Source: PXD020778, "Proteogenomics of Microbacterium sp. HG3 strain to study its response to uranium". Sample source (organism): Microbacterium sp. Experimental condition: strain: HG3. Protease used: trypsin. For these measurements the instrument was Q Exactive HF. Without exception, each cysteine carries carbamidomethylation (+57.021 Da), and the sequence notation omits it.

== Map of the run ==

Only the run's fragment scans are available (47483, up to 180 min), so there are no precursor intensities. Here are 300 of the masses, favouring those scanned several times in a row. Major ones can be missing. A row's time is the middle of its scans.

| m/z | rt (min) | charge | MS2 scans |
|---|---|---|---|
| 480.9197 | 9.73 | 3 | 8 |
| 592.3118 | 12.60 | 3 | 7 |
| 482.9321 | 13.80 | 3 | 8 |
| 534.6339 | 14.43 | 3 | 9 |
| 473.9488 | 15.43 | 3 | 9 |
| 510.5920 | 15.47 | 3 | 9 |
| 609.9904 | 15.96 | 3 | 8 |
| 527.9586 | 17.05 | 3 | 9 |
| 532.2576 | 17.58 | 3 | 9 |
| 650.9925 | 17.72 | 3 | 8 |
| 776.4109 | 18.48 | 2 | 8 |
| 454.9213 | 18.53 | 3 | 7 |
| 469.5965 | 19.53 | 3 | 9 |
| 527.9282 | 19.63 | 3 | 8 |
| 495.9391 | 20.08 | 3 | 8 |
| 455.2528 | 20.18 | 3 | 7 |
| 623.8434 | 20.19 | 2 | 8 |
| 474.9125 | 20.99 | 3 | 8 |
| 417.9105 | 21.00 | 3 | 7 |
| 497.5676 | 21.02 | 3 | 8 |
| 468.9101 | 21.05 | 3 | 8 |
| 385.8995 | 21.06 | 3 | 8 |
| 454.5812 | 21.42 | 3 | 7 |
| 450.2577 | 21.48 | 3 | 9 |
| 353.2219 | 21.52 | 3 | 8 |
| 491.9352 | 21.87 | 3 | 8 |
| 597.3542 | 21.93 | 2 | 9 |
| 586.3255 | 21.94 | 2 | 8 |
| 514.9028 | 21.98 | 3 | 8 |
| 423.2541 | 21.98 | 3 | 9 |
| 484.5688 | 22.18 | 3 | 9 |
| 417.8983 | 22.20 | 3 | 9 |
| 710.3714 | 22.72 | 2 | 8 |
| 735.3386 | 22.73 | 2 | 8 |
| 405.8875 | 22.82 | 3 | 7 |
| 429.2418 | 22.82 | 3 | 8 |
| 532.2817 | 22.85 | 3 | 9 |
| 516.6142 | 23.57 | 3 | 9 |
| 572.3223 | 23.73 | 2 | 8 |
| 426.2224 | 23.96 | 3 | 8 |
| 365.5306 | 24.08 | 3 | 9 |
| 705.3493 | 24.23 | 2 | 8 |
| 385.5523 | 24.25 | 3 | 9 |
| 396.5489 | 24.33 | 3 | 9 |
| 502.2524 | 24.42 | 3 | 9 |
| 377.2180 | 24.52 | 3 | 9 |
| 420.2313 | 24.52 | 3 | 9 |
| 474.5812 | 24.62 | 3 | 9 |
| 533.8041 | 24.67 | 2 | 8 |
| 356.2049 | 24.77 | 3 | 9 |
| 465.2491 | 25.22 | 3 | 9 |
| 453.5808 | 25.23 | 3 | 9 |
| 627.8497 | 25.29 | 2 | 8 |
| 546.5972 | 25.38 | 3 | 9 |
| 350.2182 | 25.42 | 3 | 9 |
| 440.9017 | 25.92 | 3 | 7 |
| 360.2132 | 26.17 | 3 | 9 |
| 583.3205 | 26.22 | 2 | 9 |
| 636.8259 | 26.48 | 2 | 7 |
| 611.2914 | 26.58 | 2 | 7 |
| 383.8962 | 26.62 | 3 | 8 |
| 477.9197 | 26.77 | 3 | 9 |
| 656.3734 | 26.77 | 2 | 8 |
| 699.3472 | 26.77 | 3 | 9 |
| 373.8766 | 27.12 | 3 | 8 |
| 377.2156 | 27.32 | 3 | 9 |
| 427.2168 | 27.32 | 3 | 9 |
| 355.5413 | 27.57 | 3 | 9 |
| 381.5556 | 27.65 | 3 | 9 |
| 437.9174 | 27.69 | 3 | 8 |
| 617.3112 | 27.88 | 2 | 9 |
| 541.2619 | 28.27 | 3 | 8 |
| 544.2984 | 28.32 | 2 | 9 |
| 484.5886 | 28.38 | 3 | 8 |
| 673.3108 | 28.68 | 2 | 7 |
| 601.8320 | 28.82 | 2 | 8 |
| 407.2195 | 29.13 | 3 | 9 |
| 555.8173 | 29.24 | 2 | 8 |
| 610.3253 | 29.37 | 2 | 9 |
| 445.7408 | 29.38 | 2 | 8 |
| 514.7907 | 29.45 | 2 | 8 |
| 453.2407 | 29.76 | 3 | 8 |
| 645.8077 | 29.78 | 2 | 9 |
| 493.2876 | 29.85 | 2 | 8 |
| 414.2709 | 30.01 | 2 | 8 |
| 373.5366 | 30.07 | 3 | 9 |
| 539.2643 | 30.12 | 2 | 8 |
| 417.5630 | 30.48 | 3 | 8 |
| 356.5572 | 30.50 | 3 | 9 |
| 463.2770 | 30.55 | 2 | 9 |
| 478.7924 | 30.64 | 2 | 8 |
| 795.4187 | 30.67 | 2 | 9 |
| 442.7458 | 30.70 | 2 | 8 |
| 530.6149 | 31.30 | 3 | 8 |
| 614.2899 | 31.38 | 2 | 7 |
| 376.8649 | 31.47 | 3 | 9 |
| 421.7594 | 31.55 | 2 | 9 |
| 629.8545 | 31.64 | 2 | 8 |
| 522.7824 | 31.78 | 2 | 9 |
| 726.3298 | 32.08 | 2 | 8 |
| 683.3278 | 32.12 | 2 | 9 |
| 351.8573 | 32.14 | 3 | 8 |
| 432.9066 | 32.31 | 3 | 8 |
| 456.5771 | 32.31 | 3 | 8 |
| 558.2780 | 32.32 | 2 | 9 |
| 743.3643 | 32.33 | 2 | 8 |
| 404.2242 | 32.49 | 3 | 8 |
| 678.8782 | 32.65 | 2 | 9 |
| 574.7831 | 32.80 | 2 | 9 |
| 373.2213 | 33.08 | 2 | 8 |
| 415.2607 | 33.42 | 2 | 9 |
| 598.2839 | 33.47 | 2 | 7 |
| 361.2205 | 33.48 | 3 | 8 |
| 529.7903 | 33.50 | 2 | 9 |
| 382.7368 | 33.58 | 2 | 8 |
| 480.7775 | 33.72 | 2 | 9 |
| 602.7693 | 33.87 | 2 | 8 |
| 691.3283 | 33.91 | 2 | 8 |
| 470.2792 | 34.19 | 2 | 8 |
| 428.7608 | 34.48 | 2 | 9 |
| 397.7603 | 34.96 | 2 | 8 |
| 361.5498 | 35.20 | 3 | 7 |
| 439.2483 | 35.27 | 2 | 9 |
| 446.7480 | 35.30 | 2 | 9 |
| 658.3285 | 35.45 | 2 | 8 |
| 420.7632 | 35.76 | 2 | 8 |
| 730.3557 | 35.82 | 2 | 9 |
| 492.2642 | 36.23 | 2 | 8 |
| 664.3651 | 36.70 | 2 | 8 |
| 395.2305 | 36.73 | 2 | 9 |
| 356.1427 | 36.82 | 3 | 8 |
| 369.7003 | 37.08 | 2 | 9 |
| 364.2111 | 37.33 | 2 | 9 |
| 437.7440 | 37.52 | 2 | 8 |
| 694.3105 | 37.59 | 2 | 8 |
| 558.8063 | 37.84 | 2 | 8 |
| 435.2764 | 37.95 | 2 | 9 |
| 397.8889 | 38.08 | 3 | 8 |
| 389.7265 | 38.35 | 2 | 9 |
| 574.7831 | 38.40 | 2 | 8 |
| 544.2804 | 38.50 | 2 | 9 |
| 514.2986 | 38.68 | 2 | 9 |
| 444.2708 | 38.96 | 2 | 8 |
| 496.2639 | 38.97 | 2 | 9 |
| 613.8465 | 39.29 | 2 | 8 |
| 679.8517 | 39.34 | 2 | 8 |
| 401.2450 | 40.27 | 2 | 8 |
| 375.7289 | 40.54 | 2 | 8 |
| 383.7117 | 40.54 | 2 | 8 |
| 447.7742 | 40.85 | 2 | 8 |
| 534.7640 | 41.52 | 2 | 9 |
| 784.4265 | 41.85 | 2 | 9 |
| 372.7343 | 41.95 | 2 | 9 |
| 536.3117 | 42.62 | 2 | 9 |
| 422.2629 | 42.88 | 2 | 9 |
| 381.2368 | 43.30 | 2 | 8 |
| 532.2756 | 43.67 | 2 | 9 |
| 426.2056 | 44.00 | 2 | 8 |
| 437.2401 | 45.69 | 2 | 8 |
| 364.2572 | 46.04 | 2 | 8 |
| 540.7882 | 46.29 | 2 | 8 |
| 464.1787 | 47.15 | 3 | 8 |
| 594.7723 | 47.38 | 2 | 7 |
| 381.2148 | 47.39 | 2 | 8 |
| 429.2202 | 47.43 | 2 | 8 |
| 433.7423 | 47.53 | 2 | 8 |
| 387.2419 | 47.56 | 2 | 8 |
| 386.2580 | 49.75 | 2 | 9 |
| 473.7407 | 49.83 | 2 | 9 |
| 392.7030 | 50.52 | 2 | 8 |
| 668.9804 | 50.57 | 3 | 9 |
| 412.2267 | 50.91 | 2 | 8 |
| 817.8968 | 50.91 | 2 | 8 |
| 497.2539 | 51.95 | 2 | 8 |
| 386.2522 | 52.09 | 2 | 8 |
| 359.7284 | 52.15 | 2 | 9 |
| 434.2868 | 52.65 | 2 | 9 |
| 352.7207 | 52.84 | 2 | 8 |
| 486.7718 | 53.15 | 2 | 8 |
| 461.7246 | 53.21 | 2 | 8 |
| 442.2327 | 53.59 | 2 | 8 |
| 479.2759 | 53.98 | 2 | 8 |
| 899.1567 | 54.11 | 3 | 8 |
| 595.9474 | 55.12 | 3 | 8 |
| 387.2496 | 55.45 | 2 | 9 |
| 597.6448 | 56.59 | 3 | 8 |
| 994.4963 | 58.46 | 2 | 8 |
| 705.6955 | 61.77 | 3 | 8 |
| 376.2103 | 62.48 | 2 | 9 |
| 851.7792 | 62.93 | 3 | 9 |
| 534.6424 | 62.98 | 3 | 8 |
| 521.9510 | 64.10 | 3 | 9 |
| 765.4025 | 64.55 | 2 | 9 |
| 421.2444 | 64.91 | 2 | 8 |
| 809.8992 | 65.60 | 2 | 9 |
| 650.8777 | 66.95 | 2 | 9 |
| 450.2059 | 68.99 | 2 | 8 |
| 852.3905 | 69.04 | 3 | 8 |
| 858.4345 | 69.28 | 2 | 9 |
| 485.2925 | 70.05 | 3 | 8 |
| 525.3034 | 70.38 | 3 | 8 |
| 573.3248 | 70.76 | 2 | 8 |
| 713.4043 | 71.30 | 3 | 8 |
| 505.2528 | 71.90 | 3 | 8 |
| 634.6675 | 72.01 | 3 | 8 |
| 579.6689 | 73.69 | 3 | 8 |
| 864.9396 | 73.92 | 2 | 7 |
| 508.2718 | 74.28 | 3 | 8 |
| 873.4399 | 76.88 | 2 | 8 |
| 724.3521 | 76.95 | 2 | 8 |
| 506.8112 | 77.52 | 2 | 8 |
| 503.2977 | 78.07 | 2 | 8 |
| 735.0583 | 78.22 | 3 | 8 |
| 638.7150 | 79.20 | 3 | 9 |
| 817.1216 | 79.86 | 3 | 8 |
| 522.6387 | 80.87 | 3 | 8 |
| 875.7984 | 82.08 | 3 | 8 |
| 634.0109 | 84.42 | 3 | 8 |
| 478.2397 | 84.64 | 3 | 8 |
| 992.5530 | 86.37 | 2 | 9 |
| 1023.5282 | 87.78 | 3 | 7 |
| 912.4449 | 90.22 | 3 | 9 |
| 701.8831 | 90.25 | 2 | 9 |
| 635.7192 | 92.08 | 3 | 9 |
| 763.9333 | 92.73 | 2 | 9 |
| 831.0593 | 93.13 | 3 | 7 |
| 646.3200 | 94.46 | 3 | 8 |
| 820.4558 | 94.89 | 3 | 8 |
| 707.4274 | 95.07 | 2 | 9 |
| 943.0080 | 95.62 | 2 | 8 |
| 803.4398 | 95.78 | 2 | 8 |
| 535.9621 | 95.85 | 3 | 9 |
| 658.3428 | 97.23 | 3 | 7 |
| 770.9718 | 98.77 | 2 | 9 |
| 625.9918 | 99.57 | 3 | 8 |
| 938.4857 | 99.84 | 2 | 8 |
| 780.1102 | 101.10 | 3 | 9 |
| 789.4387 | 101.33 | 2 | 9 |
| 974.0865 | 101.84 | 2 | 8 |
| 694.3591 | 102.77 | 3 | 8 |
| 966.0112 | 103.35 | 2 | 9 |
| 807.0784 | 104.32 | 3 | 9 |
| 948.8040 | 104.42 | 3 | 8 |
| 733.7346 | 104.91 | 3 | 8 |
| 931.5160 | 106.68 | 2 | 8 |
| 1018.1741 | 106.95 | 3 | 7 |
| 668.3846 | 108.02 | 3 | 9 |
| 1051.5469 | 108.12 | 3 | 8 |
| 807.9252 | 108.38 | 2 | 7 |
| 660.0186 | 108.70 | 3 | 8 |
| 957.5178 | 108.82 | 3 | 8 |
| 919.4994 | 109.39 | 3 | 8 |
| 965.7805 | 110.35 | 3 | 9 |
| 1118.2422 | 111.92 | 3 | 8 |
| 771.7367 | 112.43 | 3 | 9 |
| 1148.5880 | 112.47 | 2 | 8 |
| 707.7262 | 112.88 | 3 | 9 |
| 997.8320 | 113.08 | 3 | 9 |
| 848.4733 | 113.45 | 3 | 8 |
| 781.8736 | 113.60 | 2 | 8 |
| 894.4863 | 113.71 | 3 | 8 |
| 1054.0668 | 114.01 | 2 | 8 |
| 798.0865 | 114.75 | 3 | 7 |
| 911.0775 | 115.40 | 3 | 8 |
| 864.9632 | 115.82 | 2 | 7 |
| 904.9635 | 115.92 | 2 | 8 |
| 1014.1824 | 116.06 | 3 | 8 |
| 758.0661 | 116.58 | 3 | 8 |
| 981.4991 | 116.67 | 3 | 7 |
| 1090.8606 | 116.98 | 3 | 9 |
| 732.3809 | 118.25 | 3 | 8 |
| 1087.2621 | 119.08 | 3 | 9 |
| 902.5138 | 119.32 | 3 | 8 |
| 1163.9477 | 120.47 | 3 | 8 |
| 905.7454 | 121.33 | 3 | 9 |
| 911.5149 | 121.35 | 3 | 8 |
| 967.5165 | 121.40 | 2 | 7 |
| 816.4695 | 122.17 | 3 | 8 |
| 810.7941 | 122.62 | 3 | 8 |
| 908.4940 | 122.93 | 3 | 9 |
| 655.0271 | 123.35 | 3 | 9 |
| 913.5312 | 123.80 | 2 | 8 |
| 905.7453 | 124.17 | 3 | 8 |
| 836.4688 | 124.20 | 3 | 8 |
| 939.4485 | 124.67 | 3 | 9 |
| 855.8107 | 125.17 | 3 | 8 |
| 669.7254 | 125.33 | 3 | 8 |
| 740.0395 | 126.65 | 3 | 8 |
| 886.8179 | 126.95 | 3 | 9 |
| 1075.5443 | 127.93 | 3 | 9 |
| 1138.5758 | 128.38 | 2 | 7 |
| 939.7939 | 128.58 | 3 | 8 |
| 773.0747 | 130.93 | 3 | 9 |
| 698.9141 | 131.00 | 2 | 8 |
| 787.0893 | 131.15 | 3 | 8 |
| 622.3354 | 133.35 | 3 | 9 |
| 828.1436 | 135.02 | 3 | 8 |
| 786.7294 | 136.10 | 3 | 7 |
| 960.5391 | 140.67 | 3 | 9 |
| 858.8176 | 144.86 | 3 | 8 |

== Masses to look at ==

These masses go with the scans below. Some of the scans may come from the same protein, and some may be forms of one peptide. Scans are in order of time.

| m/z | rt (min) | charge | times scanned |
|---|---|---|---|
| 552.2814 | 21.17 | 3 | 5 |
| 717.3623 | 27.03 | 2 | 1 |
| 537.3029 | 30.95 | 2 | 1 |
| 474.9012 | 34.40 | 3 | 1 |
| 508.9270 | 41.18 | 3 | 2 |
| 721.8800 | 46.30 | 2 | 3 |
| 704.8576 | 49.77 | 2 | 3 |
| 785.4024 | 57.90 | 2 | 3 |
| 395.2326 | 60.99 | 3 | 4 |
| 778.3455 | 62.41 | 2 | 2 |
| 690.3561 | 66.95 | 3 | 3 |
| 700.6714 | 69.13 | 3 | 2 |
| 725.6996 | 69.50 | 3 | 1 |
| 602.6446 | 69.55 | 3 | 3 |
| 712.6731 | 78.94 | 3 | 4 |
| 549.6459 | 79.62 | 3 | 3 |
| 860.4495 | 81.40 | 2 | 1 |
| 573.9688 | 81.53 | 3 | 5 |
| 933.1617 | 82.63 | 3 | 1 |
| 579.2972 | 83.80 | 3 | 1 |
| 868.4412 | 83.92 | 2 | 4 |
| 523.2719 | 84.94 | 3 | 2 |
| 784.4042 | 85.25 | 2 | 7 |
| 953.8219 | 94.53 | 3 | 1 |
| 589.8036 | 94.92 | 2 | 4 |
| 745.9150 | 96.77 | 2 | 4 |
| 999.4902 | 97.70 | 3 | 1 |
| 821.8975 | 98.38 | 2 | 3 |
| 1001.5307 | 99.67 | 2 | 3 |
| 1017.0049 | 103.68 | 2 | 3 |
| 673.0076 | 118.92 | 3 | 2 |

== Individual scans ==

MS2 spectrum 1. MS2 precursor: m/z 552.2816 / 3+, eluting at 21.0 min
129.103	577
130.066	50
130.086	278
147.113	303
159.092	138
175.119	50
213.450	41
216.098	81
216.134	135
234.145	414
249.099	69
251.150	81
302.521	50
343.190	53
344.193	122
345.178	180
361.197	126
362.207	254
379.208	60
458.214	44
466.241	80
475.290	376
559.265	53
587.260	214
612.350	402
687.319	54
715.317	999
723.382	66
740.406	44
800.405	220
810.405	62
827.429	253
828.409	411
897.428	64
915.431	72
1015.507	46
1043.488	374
Suggested sequence: WRDEAGLSQHLQSK (probable, 95%)
Annotation: y1-H2O+ at 129.103; y1-NH3+ at 130.086; y1+ at 147.113; imm(W) at 159.092; internal-SQ at 216.098; y2-H2O+ at 216.134; y2+ at 234.145; internal-HL at 251.150; b2+ at 343.190; y3-H2O+ at 344.193; y3-NH3+ at 345.178; y3+ at 362.207; internal-QHL at 379.208; b3+ at 458.214; internal-LSQH at 466.241; y4+ at 475.290; a4+ at 559.265; b4+ at 587.260; y5+ at 612.350; a6+ at 687.319; b6+ at 715.317; y6-NH3+ at 723.382; y6+ at 740.406; a7+ at 800.405; b7-H2O+ at 810.405; y7+ at 827.429; b7+ at 828.409; b8-H2O+ at 897.428; b8+ at 915.431; b9+ at 1043.488

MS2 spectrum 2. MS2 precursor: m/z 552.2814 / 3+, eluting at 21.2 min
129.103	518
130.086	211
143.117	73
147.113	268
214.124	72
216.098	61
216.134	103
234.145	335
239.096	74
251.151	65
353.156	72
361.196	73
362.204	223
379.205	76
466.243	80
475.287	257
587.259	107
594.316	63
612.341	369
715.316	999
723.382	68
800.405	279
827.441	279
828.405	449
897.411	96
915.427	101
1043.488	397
The same precursor as scan 1 and at about the same time. The peaks in common include scan 1's b8+, b9+, y1+, y2+, y3+, y4+, y5+ and y7+.
Suggested sequence: WRDEAGLSQHLQSK (confident, 98%)
Annotation: y1-H2O+ at 129.103; y1-NH3+ at 130.086; y1+ at 147.113; internal-SQ at 216.098; y2-H2O+ at 216.134; y2+ at 234.145; internal-HL at 251.151; internal-SQH at 353.156; y3+ at 362.204; internal-LSQH at 466.243; y4+ at 475.287; b4+ at 587.259; y5+ at 612.341; b6+ at 715.316; y6-NH3+ at 723.382; a7+ at 800.405; y7+ at 827.441; b7+ at 828.405; b8-H2O+ at 897.411; b8+ at 915.427; b9+ at 1043.488

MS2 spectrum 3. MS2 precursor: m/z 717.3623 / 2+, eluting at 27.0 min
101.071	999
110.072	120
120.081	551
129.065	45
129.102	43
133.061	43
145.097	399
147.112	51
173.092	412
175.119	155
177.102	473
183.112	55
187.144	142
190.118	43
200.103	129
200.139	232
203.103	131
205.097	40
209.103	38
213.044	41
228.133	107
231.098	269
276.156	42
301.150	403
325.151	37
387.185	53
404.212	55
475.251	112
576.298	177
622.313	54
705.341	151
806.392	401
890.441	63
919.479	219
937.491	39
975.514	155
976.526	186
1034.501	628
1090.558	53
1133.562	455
Suggested sequence: TAQVDLTETAQEK (confident, 99%)
Annotation: imm(Q) at 101.071; y1-H2O+ at 129.102; a2+ at 145.097; y1+ at 147.112; b2+ at 173.092; internal-AQ at 200.103; internal-QV-CO at 200.139; internal-TE-CO at 203.103; internal-QV at 228.133; internal-TE at 231.098; y2+ at 276.156; b3+ at 301.150; y3-NH3+ at 387.185; y3+ at 404.212; y4+ at 475.251; y5+ at 576.298; y11-H2O++ at 622.313; y6+ at 705.341; y7+ at 806.392; y8+ at 919.479; y9+ at 1034.501; y10+ at 1133.562

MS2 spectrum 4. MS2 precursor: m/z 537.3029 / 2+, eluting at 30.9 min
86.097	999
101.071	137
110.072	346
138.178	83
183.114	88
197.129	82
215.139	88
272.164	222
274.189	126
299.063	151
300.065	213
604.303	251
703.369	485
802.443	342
Suggested sequence: TGIVVQDVSR (probable, 90%)
Source protein: ABC transporter ATP-binding protein (NMQ05_05395, A0ACD4B849, Microbacterium maritypicum)
Annotation: imm(L/I) at 86.097; imm(Q) at 101.071; b3+ at 272.164; y5+ at 604.303; y6+ at 703.369; y7+ at 802.443

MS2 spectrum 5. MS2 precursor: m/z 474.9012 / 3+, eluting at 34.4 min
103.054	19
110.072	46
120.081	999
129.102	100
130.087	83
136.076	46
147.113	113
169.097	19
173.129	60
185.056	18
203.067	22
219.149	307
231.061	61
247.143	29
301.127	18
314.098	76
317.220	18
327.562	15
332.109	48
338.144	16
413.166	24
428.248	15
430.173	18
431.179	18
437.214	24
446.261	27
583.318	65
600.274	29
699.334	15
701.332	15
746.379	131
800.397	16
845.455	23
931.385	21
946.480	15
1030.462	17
Suggested sequence: FVDDTVYHEAVK (confident, 99%)
Source protein: DUF445 domain-containing protein (PWF71_12275, A0AAJ5SLR3, Microbacterium maritypicum)
Annotation: imm(H) at 110.072; imm(F) at 120.081; y1-H2O+ at 129.102; y1-NH3+ at 130.087; imm(Y) at 136.076; y1+ at 147.113; internal-DD-CO at 203.067; a2+ at 219.149; internal-DD at 231.061; b2+ at 247.143; internal-YH at 301.127; internal-DDT-H2O at 314.098; y3+ at 317.220; internal-DDT at 332.109; internal-HEA at 338.144; y4-H2O+ at 428.248; internal-YHE at 430.173; internal-VDDT at 431.179; internal-HEAV at 437.214; y4+ at 446.261; y5+ at 583.318; y6+ at 746.379; y7+ at 845.455

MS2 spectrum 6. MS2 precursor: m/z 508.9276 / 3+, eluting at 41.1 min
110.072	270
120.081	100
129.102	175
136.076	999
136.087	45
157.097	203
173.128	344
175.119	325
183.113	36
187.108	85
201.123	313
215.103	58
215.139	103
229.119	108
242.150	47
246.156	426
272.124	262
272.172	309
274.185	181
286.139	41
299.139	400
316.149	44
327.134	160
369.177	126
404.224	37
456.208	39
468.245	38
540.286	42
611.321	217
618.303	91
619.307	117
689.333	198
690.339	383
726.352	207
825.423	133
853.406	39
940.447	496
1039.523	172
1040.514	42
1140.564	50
Suggested sequence: VGDLTVDVDAHEVR (confident, 99%)
Source protein: DNA-binding response regulator MtrA (mtrA, A0A4Y4B8L0, Microbacterium maritypicum)
Annotation: imm(H) at 110.072; a2+ at 129.102; b2+ at 157.097; y1+ at 175.119; b3+ at 272.124; y2+ at 274.185; internal-GDL at 286.139; internal-TVD at 316.149; b5-H2O+ at 468.245; y4+ at 540.286; y5+ at 611.321; y6+ at 726.352; y7+ at 825.423; y8+ at 940.447; y9+ at 1039.523; y10+ at 1140.564

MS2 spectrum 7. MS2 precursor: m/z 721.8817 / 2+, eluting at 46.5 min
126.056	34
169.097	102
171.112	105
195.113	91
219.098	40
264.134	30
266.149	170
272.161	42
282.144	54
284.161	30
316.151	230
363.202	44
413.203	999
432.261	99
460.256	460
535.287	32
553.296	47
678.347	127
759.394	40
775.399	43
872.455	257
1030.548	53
Suggested sequence: VATPTTPPPPAPPAE (confident, 99%)
Annotation: internal-PA at 169.097; b2+ at 171.112; internal-PP at 195.113; y2+ at 219.098; internal-PPA at 266.149; b3+ at 272.161; y3+ at 316.151; internal-PPPA at 363.202; y4+ at 413.203; internal-PPPPA at 460.256; b6-H2O+ at 553.296; y7+ at 678.347; y8+ at 775.399; y9+ at 872.455; b11+ at 1030.548

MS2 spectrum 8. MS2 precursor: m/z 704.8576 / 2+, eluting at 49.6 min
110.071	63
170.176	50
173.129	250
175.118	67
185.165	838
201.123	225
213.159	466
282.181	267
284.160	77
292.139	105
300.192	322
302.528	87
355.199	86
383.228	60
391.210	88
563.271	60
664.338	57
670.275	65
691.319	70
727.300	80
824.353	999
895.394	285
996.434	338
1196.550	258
Suggested sequence: VLSLTAPGHVGDQD (confident, 99%)
Annotation: imm(H) at 110.071; internal-LS-CO at 173.129; a2+ at 185.165; internal-LS at 201.123; b2+ at 213.159; b3-H2O+ at 282.181; internal-PGH at 292.139; b3+ at 300.192; internal-LTAP at 383.228; internal-PGHV at 391.210; y6+ at 670.275; y7+ at 727.300; y8+ at 824.353; y9+ at 895.394; y10+ at 996.434; y12+ at 1196.550

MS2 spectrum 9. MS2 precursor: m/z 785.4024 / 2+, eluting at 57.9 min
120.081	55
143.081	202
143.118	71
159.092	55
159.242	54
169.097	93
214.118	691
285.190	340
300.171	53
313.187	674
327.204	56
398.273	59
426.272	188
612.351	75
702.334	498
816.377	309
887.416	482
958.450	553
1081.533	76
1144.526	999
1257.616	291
Suggested sequence: AAAVIWAANPGMQGGR (confident, 99%)
Source protein: Glycoside hydrolase family 3 C-terminal domain-containing protein (NMQ05_01810, A0ACD4B782, Microbacterium maritypicum)
Annotation: b2+ at 143.081; imm(W) at 159.092; b3+ at 214.118; a4+ at 285.190; internal-IW at 300.171; b4+ at 313.187; a5+ at 398.273; b5+ at 426.272; b6+ at 612.351; y7+ at 702.334; y8+ at 816.377; y9+ at 887.416; y10+ at 958.450; y11+ at 1144.526; y12+ at 1257.616

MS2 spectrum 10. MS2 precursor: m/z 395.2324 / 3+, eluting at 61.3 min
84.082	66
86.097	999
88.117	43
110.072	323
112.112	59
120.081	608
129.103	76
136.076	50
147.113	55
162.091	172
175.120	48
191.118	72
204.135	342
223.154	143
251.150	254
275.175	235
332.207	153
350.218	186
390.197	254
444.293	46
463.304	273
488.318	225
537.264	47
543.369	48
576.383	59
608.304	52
Suggested sequence: HLVLLAFGEGK (confident, 99%)
Source protein: Glucosamine-6-phosphate deaminase (nagB, A0ACD4B915, Microbacterium maritypicum)
Annotation: imm(K-NH3) at 84.082; imm(L/I) at 86.097; imm(H) at 110.072; imm(F) at 120.081; y1-H2O+ at 129.103; y1+ at 147.113; y2+ at 204.135; a2+ at 223.154; b2+ at 251.150; b3-H2O+ at 332.207; b3+ at 350.218; y4+ at 390.197; b4+ at 463.304; y5+ at 537.264; b5+ at 576.383; y6+ at 608.304

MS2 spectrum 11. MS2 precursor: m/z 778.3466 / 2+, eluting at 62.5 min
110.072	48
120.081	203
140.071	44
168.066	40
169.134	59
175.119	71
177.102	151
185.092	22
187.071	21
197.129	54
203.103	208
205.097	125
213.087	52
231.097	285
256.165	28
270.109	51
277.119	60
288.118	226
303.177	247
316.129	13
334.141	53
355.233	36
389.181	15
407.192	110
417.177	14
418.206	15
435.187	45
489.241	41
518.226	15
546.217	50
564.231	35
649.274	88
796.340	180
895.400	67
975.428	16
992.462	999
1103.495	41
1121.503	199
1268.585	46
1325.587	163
Suggested sequence: TEGFEPVFCADGAR (confident, 99%)
Source protein: DNA-binding response regulator MtrA (mtrA, A0A4Y4B8L0, Microbacterium maritypicum)
Annotation: imm(F) at 120.081; internal-PV-CO at 169.134; y1+ at 175.119; internal-GF-CO at 177.102; internal-EG at 187.071; internal-PV at 197.129; a2+ at 203.103; internal-GF at 205.097; b2-H2O+ at 213.087; b2+ at 231.097; b3-H2O+ at 270.109; internal-FE at 277.119; b3+ at 288.118; y3+ at 303.177; internal-EGF-H2O at 316.129; internal-EGF at 334.141; a4+ at 407.192; b4-H2O+ at 417.177; y4+ at 418.206; b4+ at 435.187; y5+ at 489.241; b5-H2O+ at 546.217; b5+ at 564.231; y6+ at 649.274; y7+ at 796.340; y8+ at 895.400; y9-NH3+ at 975.428; y9+ at 992.462; y10-H2O+ at 1103.495; y10+ at 1121.503; y11+ at 1268.585; y12+ at 1325.587

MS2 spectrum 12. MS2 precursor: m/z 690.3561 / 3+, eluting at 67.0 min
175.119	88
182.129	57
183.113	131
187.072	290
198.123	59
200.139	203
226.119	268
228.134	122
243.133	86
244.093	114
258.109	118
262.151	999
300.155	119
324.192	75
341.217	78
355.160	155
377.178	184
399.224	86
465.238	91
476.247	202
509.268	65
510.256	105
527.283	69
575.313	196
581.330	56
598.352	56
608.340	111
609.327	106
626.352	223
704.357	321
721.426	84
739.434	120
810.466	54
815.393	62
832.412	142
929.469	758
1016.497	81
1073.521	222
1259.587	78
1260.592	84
Suggested sequence: QVLEGVIAGEGSPQEVVDSR (confident, 99%)
Annotation: y1+ at 175.119; internal-EG at 187.072; internal-PQ-CO at 198.123; a2+ at 200.139; internal-PQ at 226.119; b2+ at 228.134; internal-LE at 243.133; internal-GEG at 244.093; internal-QE at 258.109; y2+ at 262.151; internal-LEG at 300.155; b3-NH3+ at 324.192; b3+ at 341.217; internal-PQE at 355.160; y3+ at 377.178; internal-VLEG at 399.224; y8++ at 465.238; y4+ at 476.247; b5-H2O+ at 509.268; b5-NH3+ at 510.256; b5+ at 527.283; y5+ at 575.313; a6+ at 598.352; b6-H2O+ at 608.340; b6-NH3+ at 609.327; b6+ at 626.352; y6+ at 704.357; b7-H2O+ at 721.426; b7+ at 739.434; b8+ at 810.466; y7-NH3+ at 815.393; y7+ at 832.412; y8+ at 929.469; y9+ at 1016.497; y10+ at 1073.521; y12+ at 1259.587; y12+ isotope at 1260.592

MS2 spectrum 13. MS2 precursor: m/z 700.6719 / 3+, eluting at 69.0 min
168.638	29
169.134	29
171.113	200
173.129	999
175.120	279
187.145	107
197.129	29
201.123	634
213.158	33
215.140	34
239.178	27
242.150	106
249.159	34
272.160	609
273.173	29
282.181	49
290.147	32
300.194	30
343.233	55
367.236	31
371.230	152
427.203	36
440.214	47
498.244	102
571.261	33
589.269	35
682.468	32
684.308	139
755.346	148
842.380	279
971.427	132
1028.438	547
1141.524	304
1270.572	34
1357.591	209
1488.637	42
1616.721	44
Suggested sequence: TVAVLGAMSELGESAGEAHDR (confident, 99%)
Annotation: internal-VA at 171.113; a2+ at 173.129; y1+ at 175.120; b2+ at 201.123; internal-VL at 213.158; internal-LGA at 242.150; b3+ at 272.160; y2+ at 290.147; a4+ at 343.233; b4+ at 371.230; y3+ at 427.203; y4+ at 498.244; y11++ at 571.261; y6+ at 684.308; y7+ at 755.346; y8+ at 842.380; y9+ at 971.427; y10+ at 1028.438; y11+ at 1141.524; y12+ at 1270.572; y13+ at 1357.591; y14+ at 1488.637; y16+ at 1616.721

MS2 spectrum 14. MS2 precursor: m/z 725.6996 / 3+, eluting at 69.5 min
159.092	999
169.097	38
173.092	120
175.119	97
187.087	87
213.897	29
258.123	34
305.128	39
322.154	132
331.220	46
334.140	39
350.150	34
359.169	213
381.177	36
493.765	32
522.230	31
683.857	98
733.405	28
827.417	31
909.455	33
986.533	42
Suggested sequence: TAWYTSVPAPDGVAAEVERR (likely, 65%) or TAWYTSVPAPDGVAAEIDRR (unlikely, 25%)
The fragments do not clearly separate these candidates.
Annotation under the best match: imm(W) at 159.092; internal-PA at 169.097; b2+ at 173.092; y1+ at 175.119; internal-AW at 258.123; internal-WY-CO at 322.154; y2+ at 331.220; internal-WY at 350.150; b3+ at 359.169; internal-PAPD at 381.177; y9++ at 493.765; b4+ at 522.230; y13++ at 683.857; y16++ at 827.417; y9+ at 986.533

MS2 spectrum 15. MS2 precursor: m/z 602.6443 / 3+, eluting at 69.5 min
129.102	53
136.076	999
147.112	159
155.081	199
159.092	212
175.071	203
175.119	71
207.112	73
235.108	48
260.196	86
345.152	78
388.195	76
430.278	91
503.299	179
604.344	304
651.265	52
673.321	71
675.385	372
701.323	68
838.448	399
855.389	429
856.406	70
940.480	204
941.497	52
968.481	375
Suggested sequence: DSNERVPGIYATGWIK (confident, 99%)
Source protein: ferredoxin--NADP(+) reductase (PWF71_13845, A0AAJ5SKX8, Microbacterium maritypicum)
Annotation: y1-H2O+ at 129.102; imm(Y) at 136.076; y1+ at 147.112; internal-PG at 155.081; imm(W) at 159.092; a2+ at 175.071; internal-YA-CO at 207.112; internal-YA at 235.108; y2+ at 260.196; y4+ at 503.299; y5+ at 604.344; y6+ at 675.385; b6+ at 701.323; y7+ at 838.448; b8+ at 855.389; a9+ at 940.480; b9+ at 968.481

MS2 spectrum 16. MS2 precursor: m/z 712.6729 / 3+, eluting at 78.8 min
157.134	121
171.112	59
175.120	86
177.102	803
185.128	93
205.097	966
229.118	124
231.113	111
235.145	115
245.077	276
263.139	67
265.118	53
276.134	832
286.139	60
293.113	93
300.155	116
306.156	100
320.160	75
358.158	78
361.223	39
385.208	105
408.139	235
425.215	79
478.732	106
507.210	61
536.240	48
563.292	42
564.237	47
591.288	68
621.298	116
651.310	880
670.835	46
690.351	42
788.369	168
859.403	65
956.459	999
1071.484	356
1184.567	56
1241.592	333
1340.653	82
Suggested sequence: GFALDEYVGIDPAHPESYR (confident, 99%)
Source protein: Glucosamine-6-phosphate deaminase (nagB, A0ACD4B915, Microbacterium maritypicum)
Annotation: internal-AL-CO at 157.134; internal-GI at 171.112; y1+ at 175.120; a2+ at 177.102; internal-AL at 185.128; b2+ at 205.097; internal-LD at 229.118; internal-YV-CO at 235.145; internal-DE at 245.077; internal-YV at 263.139; internal-EY-CO at 265.118; b3+ at 276.134; internal-GID at 286.139; internal-EY at 293.113; internal-ALD at 300.155; internal-PAH at 306.156; internal-YVG at 320.160; internal-LDE at 358.158; internal-VGID at 385.208; internal-DEY at 408.139; y3+ at 425.215; y8++ at 478.732; internal-DEYV at 507.210; y9++ at 536.240; y11++ at 621.298; y5+ at 651.310; y12++ at 670.835; y6+ at 788.369; y7+ at 859.403; y8+ at 956.459; y9+ at 1071.484; y10+ at 1184.567; y11+ at 1241.592; y12+ at 1340.653

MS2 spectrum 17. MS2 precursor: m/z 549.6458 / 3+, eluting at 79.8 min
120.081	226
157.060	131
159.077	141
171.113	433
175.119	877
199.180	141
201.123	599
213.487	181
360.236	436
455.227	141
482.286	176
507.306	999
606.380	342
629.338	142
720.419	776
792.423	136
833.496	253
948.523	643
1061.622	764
Suggested sequence: LGTNSLLDINVFGKR (confident, 99%)
Source protein: Succinate dehydrogenase flavoprotein subunit (sdhA, A0A4Y4B7Z2, Microbacterium maritypicum)
Annotation: imm(F) at 120.081; internal-GT at 159.077; b2+ at 171.113; y1+ at 175.119; internal-SL at 201.123; y3+ at 360.236; b5-H2O+ at 455.227; y4+ at 507.306; y5+ at 606.380; y6+ at 720.419; y7+ at 833.496; y8+ at 948.523; y9+ at 1061.622

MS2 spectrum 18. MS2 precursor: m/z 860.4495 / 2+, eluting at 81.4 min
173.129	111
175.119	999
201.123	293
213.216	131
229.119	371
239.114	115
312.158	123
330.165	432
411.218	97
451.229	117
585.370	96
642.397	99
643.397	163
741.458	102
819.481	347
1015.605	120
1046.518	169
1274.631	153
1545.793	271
Suggested sequence: LDTVEVEDVLRFER (probable, 90%)
Annotation: y1+ at 175.119; a2+ at 201.123; b2+ at 229.119; b3-H2O+ at 312.158; b3+ at 330.165; b4-H2O+ at 411.218; y3+ at 451.229; y6+ at 819.481; y8-NH3+ at 1046.518; y10-NH3+ at 1274.631; b13+ at 1545.793

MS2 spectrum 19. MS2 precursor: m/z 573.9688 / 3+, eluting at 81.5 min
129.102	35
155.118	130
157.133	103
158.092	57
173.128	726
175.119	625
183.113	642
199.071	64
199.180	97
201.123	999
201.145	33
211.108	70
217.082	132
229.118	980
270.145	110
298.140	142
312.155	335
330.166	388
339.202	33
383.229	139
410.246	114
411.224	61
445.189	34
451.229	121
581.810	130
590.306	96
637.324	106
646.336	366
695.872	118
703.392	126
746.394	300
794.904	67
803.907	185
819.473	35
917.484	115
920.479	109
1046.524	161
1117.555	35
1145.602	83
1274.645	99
Same neutral mass as scan 18, at another charge and at about the same time. Shared peaks include scan 18's b2+, b3+, y1+ and y3+.
Suggested sequence: LDTVEVEDVLRFER (confident, 99%)
Annotation: y1-NH3+ at 158.092; y1+ at 175.119; internal-DT-H2O at 199.071; a2+ at 201.123; b2-H2O+ at 211.108; internal-DT at 217.082; b2+ at 229.118; b3-H2O+ at 312.155; b3+ at 330.166; y6++ at 410.246; b4-H2O+ at 411.224; y3+ at 451.229; y9++ at 581.810; y4-NH3+ at 590.306; y10++ at 646.336; y11++ at 695.872; y5-NH3+ at 703.392; y12++ at 746.394; y13-H2O++ at 794.904; y13++ at 803.907; y7-NH3+ at 917.484; y8-NH3+ at 1046.524; y9-NH3+ at 1145.602; y10-NH3+ at 1274.645

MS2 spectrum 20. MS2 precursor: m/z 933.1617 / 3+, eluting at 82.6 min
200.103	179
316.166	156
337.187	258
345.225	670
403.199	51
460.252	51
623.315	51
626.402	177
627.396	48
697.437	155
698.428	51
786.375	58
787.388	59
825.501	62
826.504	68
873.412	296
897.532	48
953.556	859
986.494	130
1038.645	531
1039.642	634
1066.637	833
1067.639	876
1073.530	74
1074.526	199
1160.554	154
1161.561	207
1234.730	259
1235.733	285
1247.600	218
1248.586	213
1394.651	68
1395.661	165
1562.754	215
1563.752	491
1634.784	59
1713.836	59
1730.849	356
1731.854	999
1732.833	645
Suggested sequence: not identified
Some peaks fit a peptide that may have been co-isolated: RVVVTAAQAGIPAPAFSSSLSYYDGIR (3+), giving y3+ at 345.225; y4+ at 460.252; y5+ at 623.315; b6+ at 626.402; b7+ at 697.437; y6+ at 786.375; y7+ at 873.412; b10+ at 953.556; y8+ at 986.494; b11+ at 1066.637; y9+ at 1073.530; y10+ at 1160.554; b13+ at 1234.730; y12+ at 1394.651; y14+ at 1562.754; y16+ at 1730.849

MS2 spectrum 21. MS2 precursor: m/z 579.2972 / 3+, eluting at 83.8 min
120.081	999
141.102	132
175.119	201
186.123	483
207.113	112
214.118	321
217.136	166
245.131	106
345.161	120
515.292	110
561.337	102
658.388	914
Suggested sequence: NVMIEAASFDPTTIAR (probable, 90%)
Annotation: imm(F) at 120.081; y1+ at 175.119; a2+ at 186.123; b2+ at 214.118; internal-MI-CO at 217.136; internal-MI at 245.131; b3+ at 345.161; y5+ at 561.337; y6+ at 658.388

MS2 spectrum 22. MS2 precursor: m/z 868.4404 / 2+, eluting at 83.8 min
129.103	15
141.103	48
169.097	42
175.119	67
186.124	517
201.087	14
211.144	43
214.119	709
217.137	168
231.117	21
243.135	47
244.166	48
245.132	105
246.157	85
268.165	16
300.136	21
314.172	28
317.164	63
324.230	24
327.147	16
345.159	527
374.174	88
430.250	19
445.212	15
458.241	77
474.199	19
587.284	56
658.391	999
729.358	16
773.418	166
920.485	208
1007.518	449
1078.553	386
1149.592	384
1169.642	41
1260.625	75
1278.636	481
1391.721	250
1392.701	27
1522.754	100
The same neutral mass as scan 21, at another charge and at about the same time. Shared peaks include that scan's b2+, b3+, y1+ and y6+.
Suggested sequence: NVMIEAASFDPTTIAR (confident, 99%)
Annotation: y1+ at 175.119; a2+ at 186.124; internal-EA at 201.087; b2+ at 214.119; internal-MI-CO at 217.137; internal-VM at 231.117; internal-IE at 243.135; internal-MI at 245.132; y2+ at 246.157; internal-IEA at 314.172; a3+ at 317.164; b3-H2O+ at 327.147; b3+ at 345.159; internal-MIE at 374.174; a4+ at 430.250; internal-MIEA at 445.212; b4+ at 458.241; b5+ at 587.284; y6+ at 658.391; b7+ at 729.358; y7+ at 773.418; y8+ at 920.485; y9+ at 1007.518; y10+ at 1078.553; y11+ at 1149.592; y12-H2O+ at 1260.625; y12+ at 1278.636; y13+ at 1391.721; y14+ at 1522.754

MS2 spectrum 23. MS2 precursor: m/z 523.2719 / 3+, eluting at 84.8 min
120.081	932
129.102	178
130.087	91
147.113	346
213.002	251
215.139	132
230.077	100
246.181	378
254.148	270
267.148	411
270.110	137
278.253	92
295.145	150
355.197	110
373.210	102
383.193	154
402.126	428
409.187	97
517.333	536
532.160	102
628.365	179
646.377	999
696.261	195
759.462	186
Suggested sequence: FFNDGDIIEGTIVK (confident, 99%)
Source protein: 30S ribosomal protein S1 (rpsA, A0ACD4B9M4, Microbacterium maritypicum)
Annotation: imm(F) at 120.081; y1-H2O+ at 129.102; y1-NH3+ at 130.087; y1+ at 147.113; internal-TI at 215.139; internal-ND at 230.077; y2+ at 246.181; a2+ at 267.148; b2+ at 295.145; internal-NDGD at 402.126; b3+ at 409.187; y5+ at 517.333; y6-H2O+ at 628.365; y6+ at 646.377; b6+ at 696.261; y7+ at 759.462

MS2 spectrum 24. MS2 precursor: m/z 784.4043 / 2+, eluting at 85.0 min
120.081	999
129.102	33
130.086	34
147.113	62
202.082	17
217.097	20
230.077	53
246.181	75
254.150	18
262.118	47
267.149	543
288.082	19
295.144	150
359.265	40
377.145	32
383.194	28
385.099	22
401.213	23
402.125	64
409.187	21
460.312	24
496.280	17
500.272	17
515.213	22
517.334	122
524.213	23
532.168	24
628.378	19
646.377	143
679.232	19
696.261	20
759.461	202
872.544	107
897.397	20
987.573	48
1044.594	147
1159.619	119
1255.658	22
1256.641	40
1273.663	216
The same neutral mass as scan 23, at another charge and at about the same time. Shared peaks include that scan's b2+, b3+, b6+, y1+, y2+, y5+, y6+ and y7+.
Suggested sequence: FFNDGDIIEGTIVK (confident, 99%)
Source protein: 30S ribosomal protein S1 (rpsA, A0ACD4B9M4, Microbacterium maritypicum)
Annotation: imm(F) at 120.081; y1-H2O+ at 129.102; y1-NH3+ at 130.086; y1+ at 147.113; internal-ND-CO at 202.082; internal-ND at 230.077; y2+ at 246.181; internal-FN at 262.118; a2+ at 267.149; internal-DGD at 288.082; b2+ at 295.144; y3+ at 359.265; internal-FND at 377.145; internal-NDGD at 402.125; b3+ at 409.187; y4+ at 460.312; y5+ at 517.334; b4+ at 524.213; y6+ at 646.377; b6-NH3+ at 679.232; b6+ at 696.261; y7+ at 759.461; y8+ at 872.544; y9+ at 987.573; y10+ at 1044.594; y11+ at 1159.619; y12-H2O+ at 1255.658; y12-NH3+ at 1256.641; y12+ at 1273.663

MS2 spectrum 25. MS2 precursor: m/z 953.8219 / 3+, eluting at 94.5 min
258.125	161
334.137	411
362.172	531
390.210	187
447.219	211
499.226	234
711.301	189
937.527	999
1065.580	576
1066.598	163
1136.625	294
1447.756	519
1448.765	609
Suggested sequence: VDFALDGPVPWTNPDVAGAPTVHLGGTR (possible, 60%) or something unlisted (possible, 40%)
Annotation: b3+ at 362.172; y4+ at 390.210; y9+ at 937.527; y11+ at 1065.580; y12+ at 1136.625; y15+ at 1447.756; y15+ isotope at 1448.765

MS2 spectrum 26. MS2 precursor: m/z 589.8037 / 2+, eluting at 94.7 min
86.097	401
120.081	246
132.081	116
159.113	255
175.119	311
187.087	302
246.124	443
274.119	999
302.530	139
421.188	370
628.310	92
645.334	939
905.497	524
Suggested sequence: SWFLPPFER (confident, 99%)
Source protein: Glycoside hydrolase family 3 C-terminal domain-containing protein (NMQ05_01810, A0ACD4B782, Microbacterium maritypicum)
Annotation: imm(L/I) at 86.097; imm(F) at 120.081; y1+ at 175.119; a2+ at 246.124; b2+ at 274.119; b3+ at 421.188; y5-NH3+ at 628.310; y5+ at 645.334; y7+ at 905.497

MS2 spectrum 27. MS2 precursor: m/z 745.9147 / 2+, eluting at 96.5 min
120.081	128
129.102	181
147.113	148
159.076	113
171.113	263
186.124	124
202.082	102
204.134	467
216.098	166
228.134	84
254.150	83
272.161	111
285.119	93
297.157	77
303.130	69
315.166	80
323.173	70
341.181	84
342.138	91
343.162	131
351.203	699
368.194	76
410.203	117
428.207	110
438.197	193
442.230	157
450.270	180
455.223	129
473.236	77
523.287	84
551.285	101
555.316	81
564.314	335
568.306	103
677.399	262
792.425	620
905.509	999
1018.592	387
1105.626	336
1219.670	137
Compared with scan 17, the neutral mass is about 156.10 Da lighter. Shared peaks include that scan's b2+. Moved by the same mass: scan 17's y3+ to 204.134 (y2+ here), y4+ to 351.203 (y3+ here), y5+ to 450.270 (y4+ here), y6+ to 564.314 (y5+ here), y7+ to 677.399 (y6+ here).
Suggested sequence: LGTNSLLDINVFGK (confident, 99%)
Source protein: Succinate dehydrogenase flavoprotein subunit (sdhA, A0A4Y4B7Z2, Microbacterium maritypicum)
Annotation: imm(F) at 120.081; y1-H2O+ at 129.102; y1+ at 147.113; internal-GT at 159.076; b2+ at 171.113; y2-H2O+ at 186.124; internal-NS at 202.082; y2+ at 204.134; internal-TN at 216.098; internal-IN at 228.134; b3-H2O+ at 254.150; b3+ at 272.161; internal-TNS-H2O at 285.119; internal-NSL-H2O at 297.157; internal-TNS at 303.130; internal-NSL at 315.166; internal-DIN at 343.162; y3+ at 351.203; b4-H2O+ at 368.194; internal-DINV at 442.230; y4+ at 450.270; b5-H2O+ at 455.223; b5+ at 473.236; y5+ at 564.314; b6-H2O+ at 568.306; y6+ at 677.399; y7+ at 792.425; y8+ at 905.509; y9+ at 1018.592; y10+ at 1105.626; y11+ at 1219.670

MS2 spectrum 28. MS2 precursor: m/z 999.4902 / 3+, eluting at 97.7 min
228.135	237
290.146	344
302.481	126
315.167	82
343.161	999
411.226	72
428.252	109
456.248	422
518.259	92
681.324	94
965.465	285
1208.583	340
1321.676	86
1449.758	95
Suggested sequence: INDLIGADVFGSDDDKIGSVGQVYLDDR (probable, 90%)
Annotation: b2+ at 228.135; y2+ at 290.146; a3+ at 315.167; b3+ at 343.161; a4+ at 428.252; b4+ at 456.248; y4+ at 518.259; y5+ at 681.324; y8+ at 965.465; y11+ at 1208.583; y12+ at 1321.676; y13+ at 1449.758

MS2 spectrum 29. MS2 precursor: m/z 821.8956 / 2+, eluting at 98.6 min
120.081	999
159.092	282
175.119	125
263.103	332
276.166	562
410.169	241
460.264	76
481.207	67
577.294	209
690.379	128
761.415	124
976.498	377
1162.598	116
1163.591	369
Suggested sequence: FDFAWSQALSVDTR (confident, 99%)
Annotation: imm(F) at 120.081; imm(W) at 159.092; y1+ at 175.119; b2+ at 263.103; y2+ at 276.166; b3+ at 410.169; b4+ at 481.207; y5+ at 577.294; y6+ at 690.379; y7+ at 761.415; y9+ at 976.498

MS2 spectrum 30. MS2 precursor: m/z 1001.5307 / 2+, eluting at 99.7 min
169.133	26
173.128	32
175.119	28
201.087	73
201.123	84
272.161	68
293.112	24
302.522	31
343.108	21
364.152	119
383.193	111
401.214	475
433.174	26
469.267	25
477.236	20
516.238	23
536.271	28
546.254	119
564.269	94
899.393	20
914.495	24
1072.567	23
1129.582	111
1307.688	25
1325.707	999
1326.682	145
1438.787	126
Suggested sequence: SLAEYLPVGSATAIIDPER (confident, 99%)
Annotation: a2+ at 173.128; y1+ at 175.119; internal-AE at 201.087; b2+ at 201.123; b3+ at 272.161; internal-EY at 293.112; internal-AEY at 364.152; b4-H2O+ at 383.193; y3+ at 401.214; internal-LAEY at 477.236; y4+ at 516.238; a5+ at 536.271; b5-H2O+ at 546.254; b5+ at 564.269; y8+ at 914.495; y10+ at 1072.567; y11+ at 1129.582; y13-H2O+ at 1307.688; y13+ at 1325.707; y14+ at 1438.787

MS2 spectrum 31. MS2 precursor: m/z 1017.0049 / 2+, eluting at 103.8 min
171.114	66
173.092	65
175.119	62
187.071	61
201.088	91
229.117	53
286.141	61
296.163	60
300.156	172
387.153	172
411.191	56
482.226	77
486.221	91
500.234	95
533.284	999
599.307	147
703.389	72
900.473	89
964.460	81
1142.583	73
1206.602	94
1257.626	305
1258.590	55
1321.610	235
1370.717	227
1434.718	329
Suggested sequence: EAIDAVIDLENM[Oxidation]GLPFNR (confident, 99%)
Source protein: Succinate dehydrogenase flavoprotein subunit (sdhA, A0A4Y4B7Z2, Microbacterium maritypicum)
Annotation: internal-AV at 171.114; a2+ at 173.092; y1+ at 175.119; internal-DA at 187.071; b2+ at 201.088; internal-ID at 229.117; internal-DAV at 286.141; b3-H2O+ at 296.163; internal-AID at 300.156; b4-H2O+ at 411.191; b5-H2O+ at 482.226; b5+ at 500.234; y4+ at 533.284; b6+ at 599.307; y6+ at 703.389; y8-CH4SO+ at 900.473; y8+ at 964.460; y10+ at 1206.602; y11-CH4SO+ at 1257.626; y11+ at 1321.610; y12-CH4SO+ at 1370.717; y12+ at 1434.718

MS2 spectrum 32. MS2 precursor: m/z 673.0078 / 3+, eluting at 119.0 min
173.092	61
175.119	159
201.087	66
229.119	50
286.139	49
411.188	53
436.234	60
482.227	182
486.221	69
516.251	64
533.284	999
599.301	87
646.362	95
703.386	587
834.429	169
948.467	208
Against scan 31, the neutral mass is about 15.99 Da lighter. Shared peaks include scan 31's b2+, b6+, y1+, y4+ and y6+. Moved by the same mass: scan 31's y8+ to 948.467.
Suggested sequence: EAIDAVIDLENMGLPFNR (confident, 99%)
Source protein: Succinate dehydrogenase flavoprotein subunit (sdhA, A0A4Y4B7Z2, Microbacterium maritypicum)
Annotation: a2+ at 173.092; y1+ at 175.119; b2+ at 201.087; internal-ID at 229.119; internal-DAV at 286.139; b4-H2O+ at 411.188; y3+ at 436.234; b5-H2O+ at 482.227; y4-NH3+ at 516.251; y4+ at 533.284; b6+ at 599.301; y5+ at 646.362; y6+ at 703.386; y7+ at 834.429; y8+ at 948.467

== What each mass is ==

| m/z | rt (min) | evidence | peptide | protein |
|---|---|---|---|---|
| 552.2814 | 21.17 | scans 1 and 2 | WRDEAGLSQHLQSK | - |
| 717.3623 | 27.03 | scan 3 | TAQVDLTETAQEK | - |
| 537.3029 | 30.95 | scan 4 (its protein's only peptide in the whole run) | TGIVVQDVSR | ABC transporter ATP-binding protein (A0ACD4B849) (rests on one peptide) |
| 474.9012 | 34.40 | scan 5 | FVDDTVYHEAVK | DUF445 domain-containing protein (A0AAJ5SLR3) |
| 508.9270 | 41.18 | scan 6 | VGDLTVDVDAHEVR | mtrA |
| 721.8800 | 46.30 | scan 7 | VATPTTPPPPAPPAE | - |
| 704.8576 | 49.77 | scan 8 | VLSLTAPGHVGDQD | - |
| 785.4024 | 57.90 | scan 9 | AAAVIWAANPGMQGGR | Glycoside hydrolase family 3 C-terminal domain-containing protein (A0ACD4B782) |
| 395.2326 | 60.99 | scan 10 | HLVLLAFGEGK | nagB |
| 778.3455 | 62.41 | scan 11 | TEGFEPVFCADGAR | mtrA |
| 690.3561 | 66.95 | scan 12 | QVLEGVIAGEGSPQEVVDSR | - |
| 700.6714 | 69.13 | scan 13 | TVAVLGAMSELGESAGEAHDR | - |
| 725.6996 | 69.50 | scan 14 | TAWYTSVPAPDGVAAEVERR (uncertain) | - |
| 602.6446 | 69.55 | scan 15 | DSNERVPGIYATGWIK | ferredoxin--NADP(+) reductase (A0AAJ5SKX8) |
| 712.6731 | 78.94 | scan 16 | GFALDEYVGIDPAHPESYR | nagB |
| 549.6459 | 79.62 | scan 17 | LGTNSLLDINVFGKR | sdhA |
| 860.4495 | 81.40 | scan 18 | LDTVEVEDVLRFER | - |
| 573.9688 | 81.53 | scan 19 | LDTVEVEDVLRFER | - |
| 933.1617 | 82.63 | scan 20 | unassigned | - |
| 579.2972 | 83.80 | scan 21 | NVMIEAASFDPTTIAR | - |
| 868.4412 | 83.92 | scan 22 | NVMIEAASFDPTTIAR | - |
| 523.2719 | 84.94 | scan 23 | FFNDGDIIEGTIVK | rpsA |
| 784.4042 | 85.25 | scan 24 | FFNDGDIIEGTIVK | rpsA |
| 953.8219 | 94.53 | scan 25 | VDFALDGPVPWTNPDVAGAPTVHLGGTR (uncertain) | - |
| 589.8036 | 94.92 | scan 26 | SWFLPPFER | Glycoside hydrolase family 3 C-terminal domain-containing protein (A0ACD4B782) |
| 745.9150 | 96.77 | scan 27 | LGTNSLLDINVFGK | sdhA |
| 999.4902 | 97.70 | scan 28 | INDLIGADVFGSDDDKIGSVGQVYLDDR | - |
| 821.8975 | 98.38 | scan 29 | FDFAWSQALSVDTR | - |
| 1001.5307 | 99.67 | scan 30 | SLAEYLPVGSATAIIDPER | - |
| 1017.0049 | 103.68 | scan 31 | EAIDAVIDLENM[Oxidation]GLPFNR | sdhA |
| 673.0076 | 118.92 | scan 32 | EAIDAVIDLENMGLPFNR | sdhA |

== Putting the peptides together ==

- Scans 6 and 11: 2 peptides of DNA-binding response regulator MtrA (mtrA, A0A4Y4B8L0, Microbacterium maritypicum). These scans cover residues 24-37 and 130-143 of its 226 residues.
- Scans 9 and 26: 2 peptides of Glycoside hydrolase family 3 C-terminal domain-containing protein (NMQ05_01810, A0ACD4B782, Microbacterium maritypicum). These scans cover residues 217-225 and 555-570 of its 748 residues.
- Scans 10 and 16: 2 peptides of Glucosamine-6-phosphate deaminase (nagB, A0ACD4B915, Microbacterium maritypicum). These scans cover residues 62-80 and 191-201 of its 259 residues.
- Scans 17, 27, 31 and 32: 3 peptides of Succinate dehydrogenase flavoprotein subunit (sdhA, A0A4Y4B7Z2, Microbacterium maritypicum). These scans cover residues 101-118 and 409-423 of its 608 residues.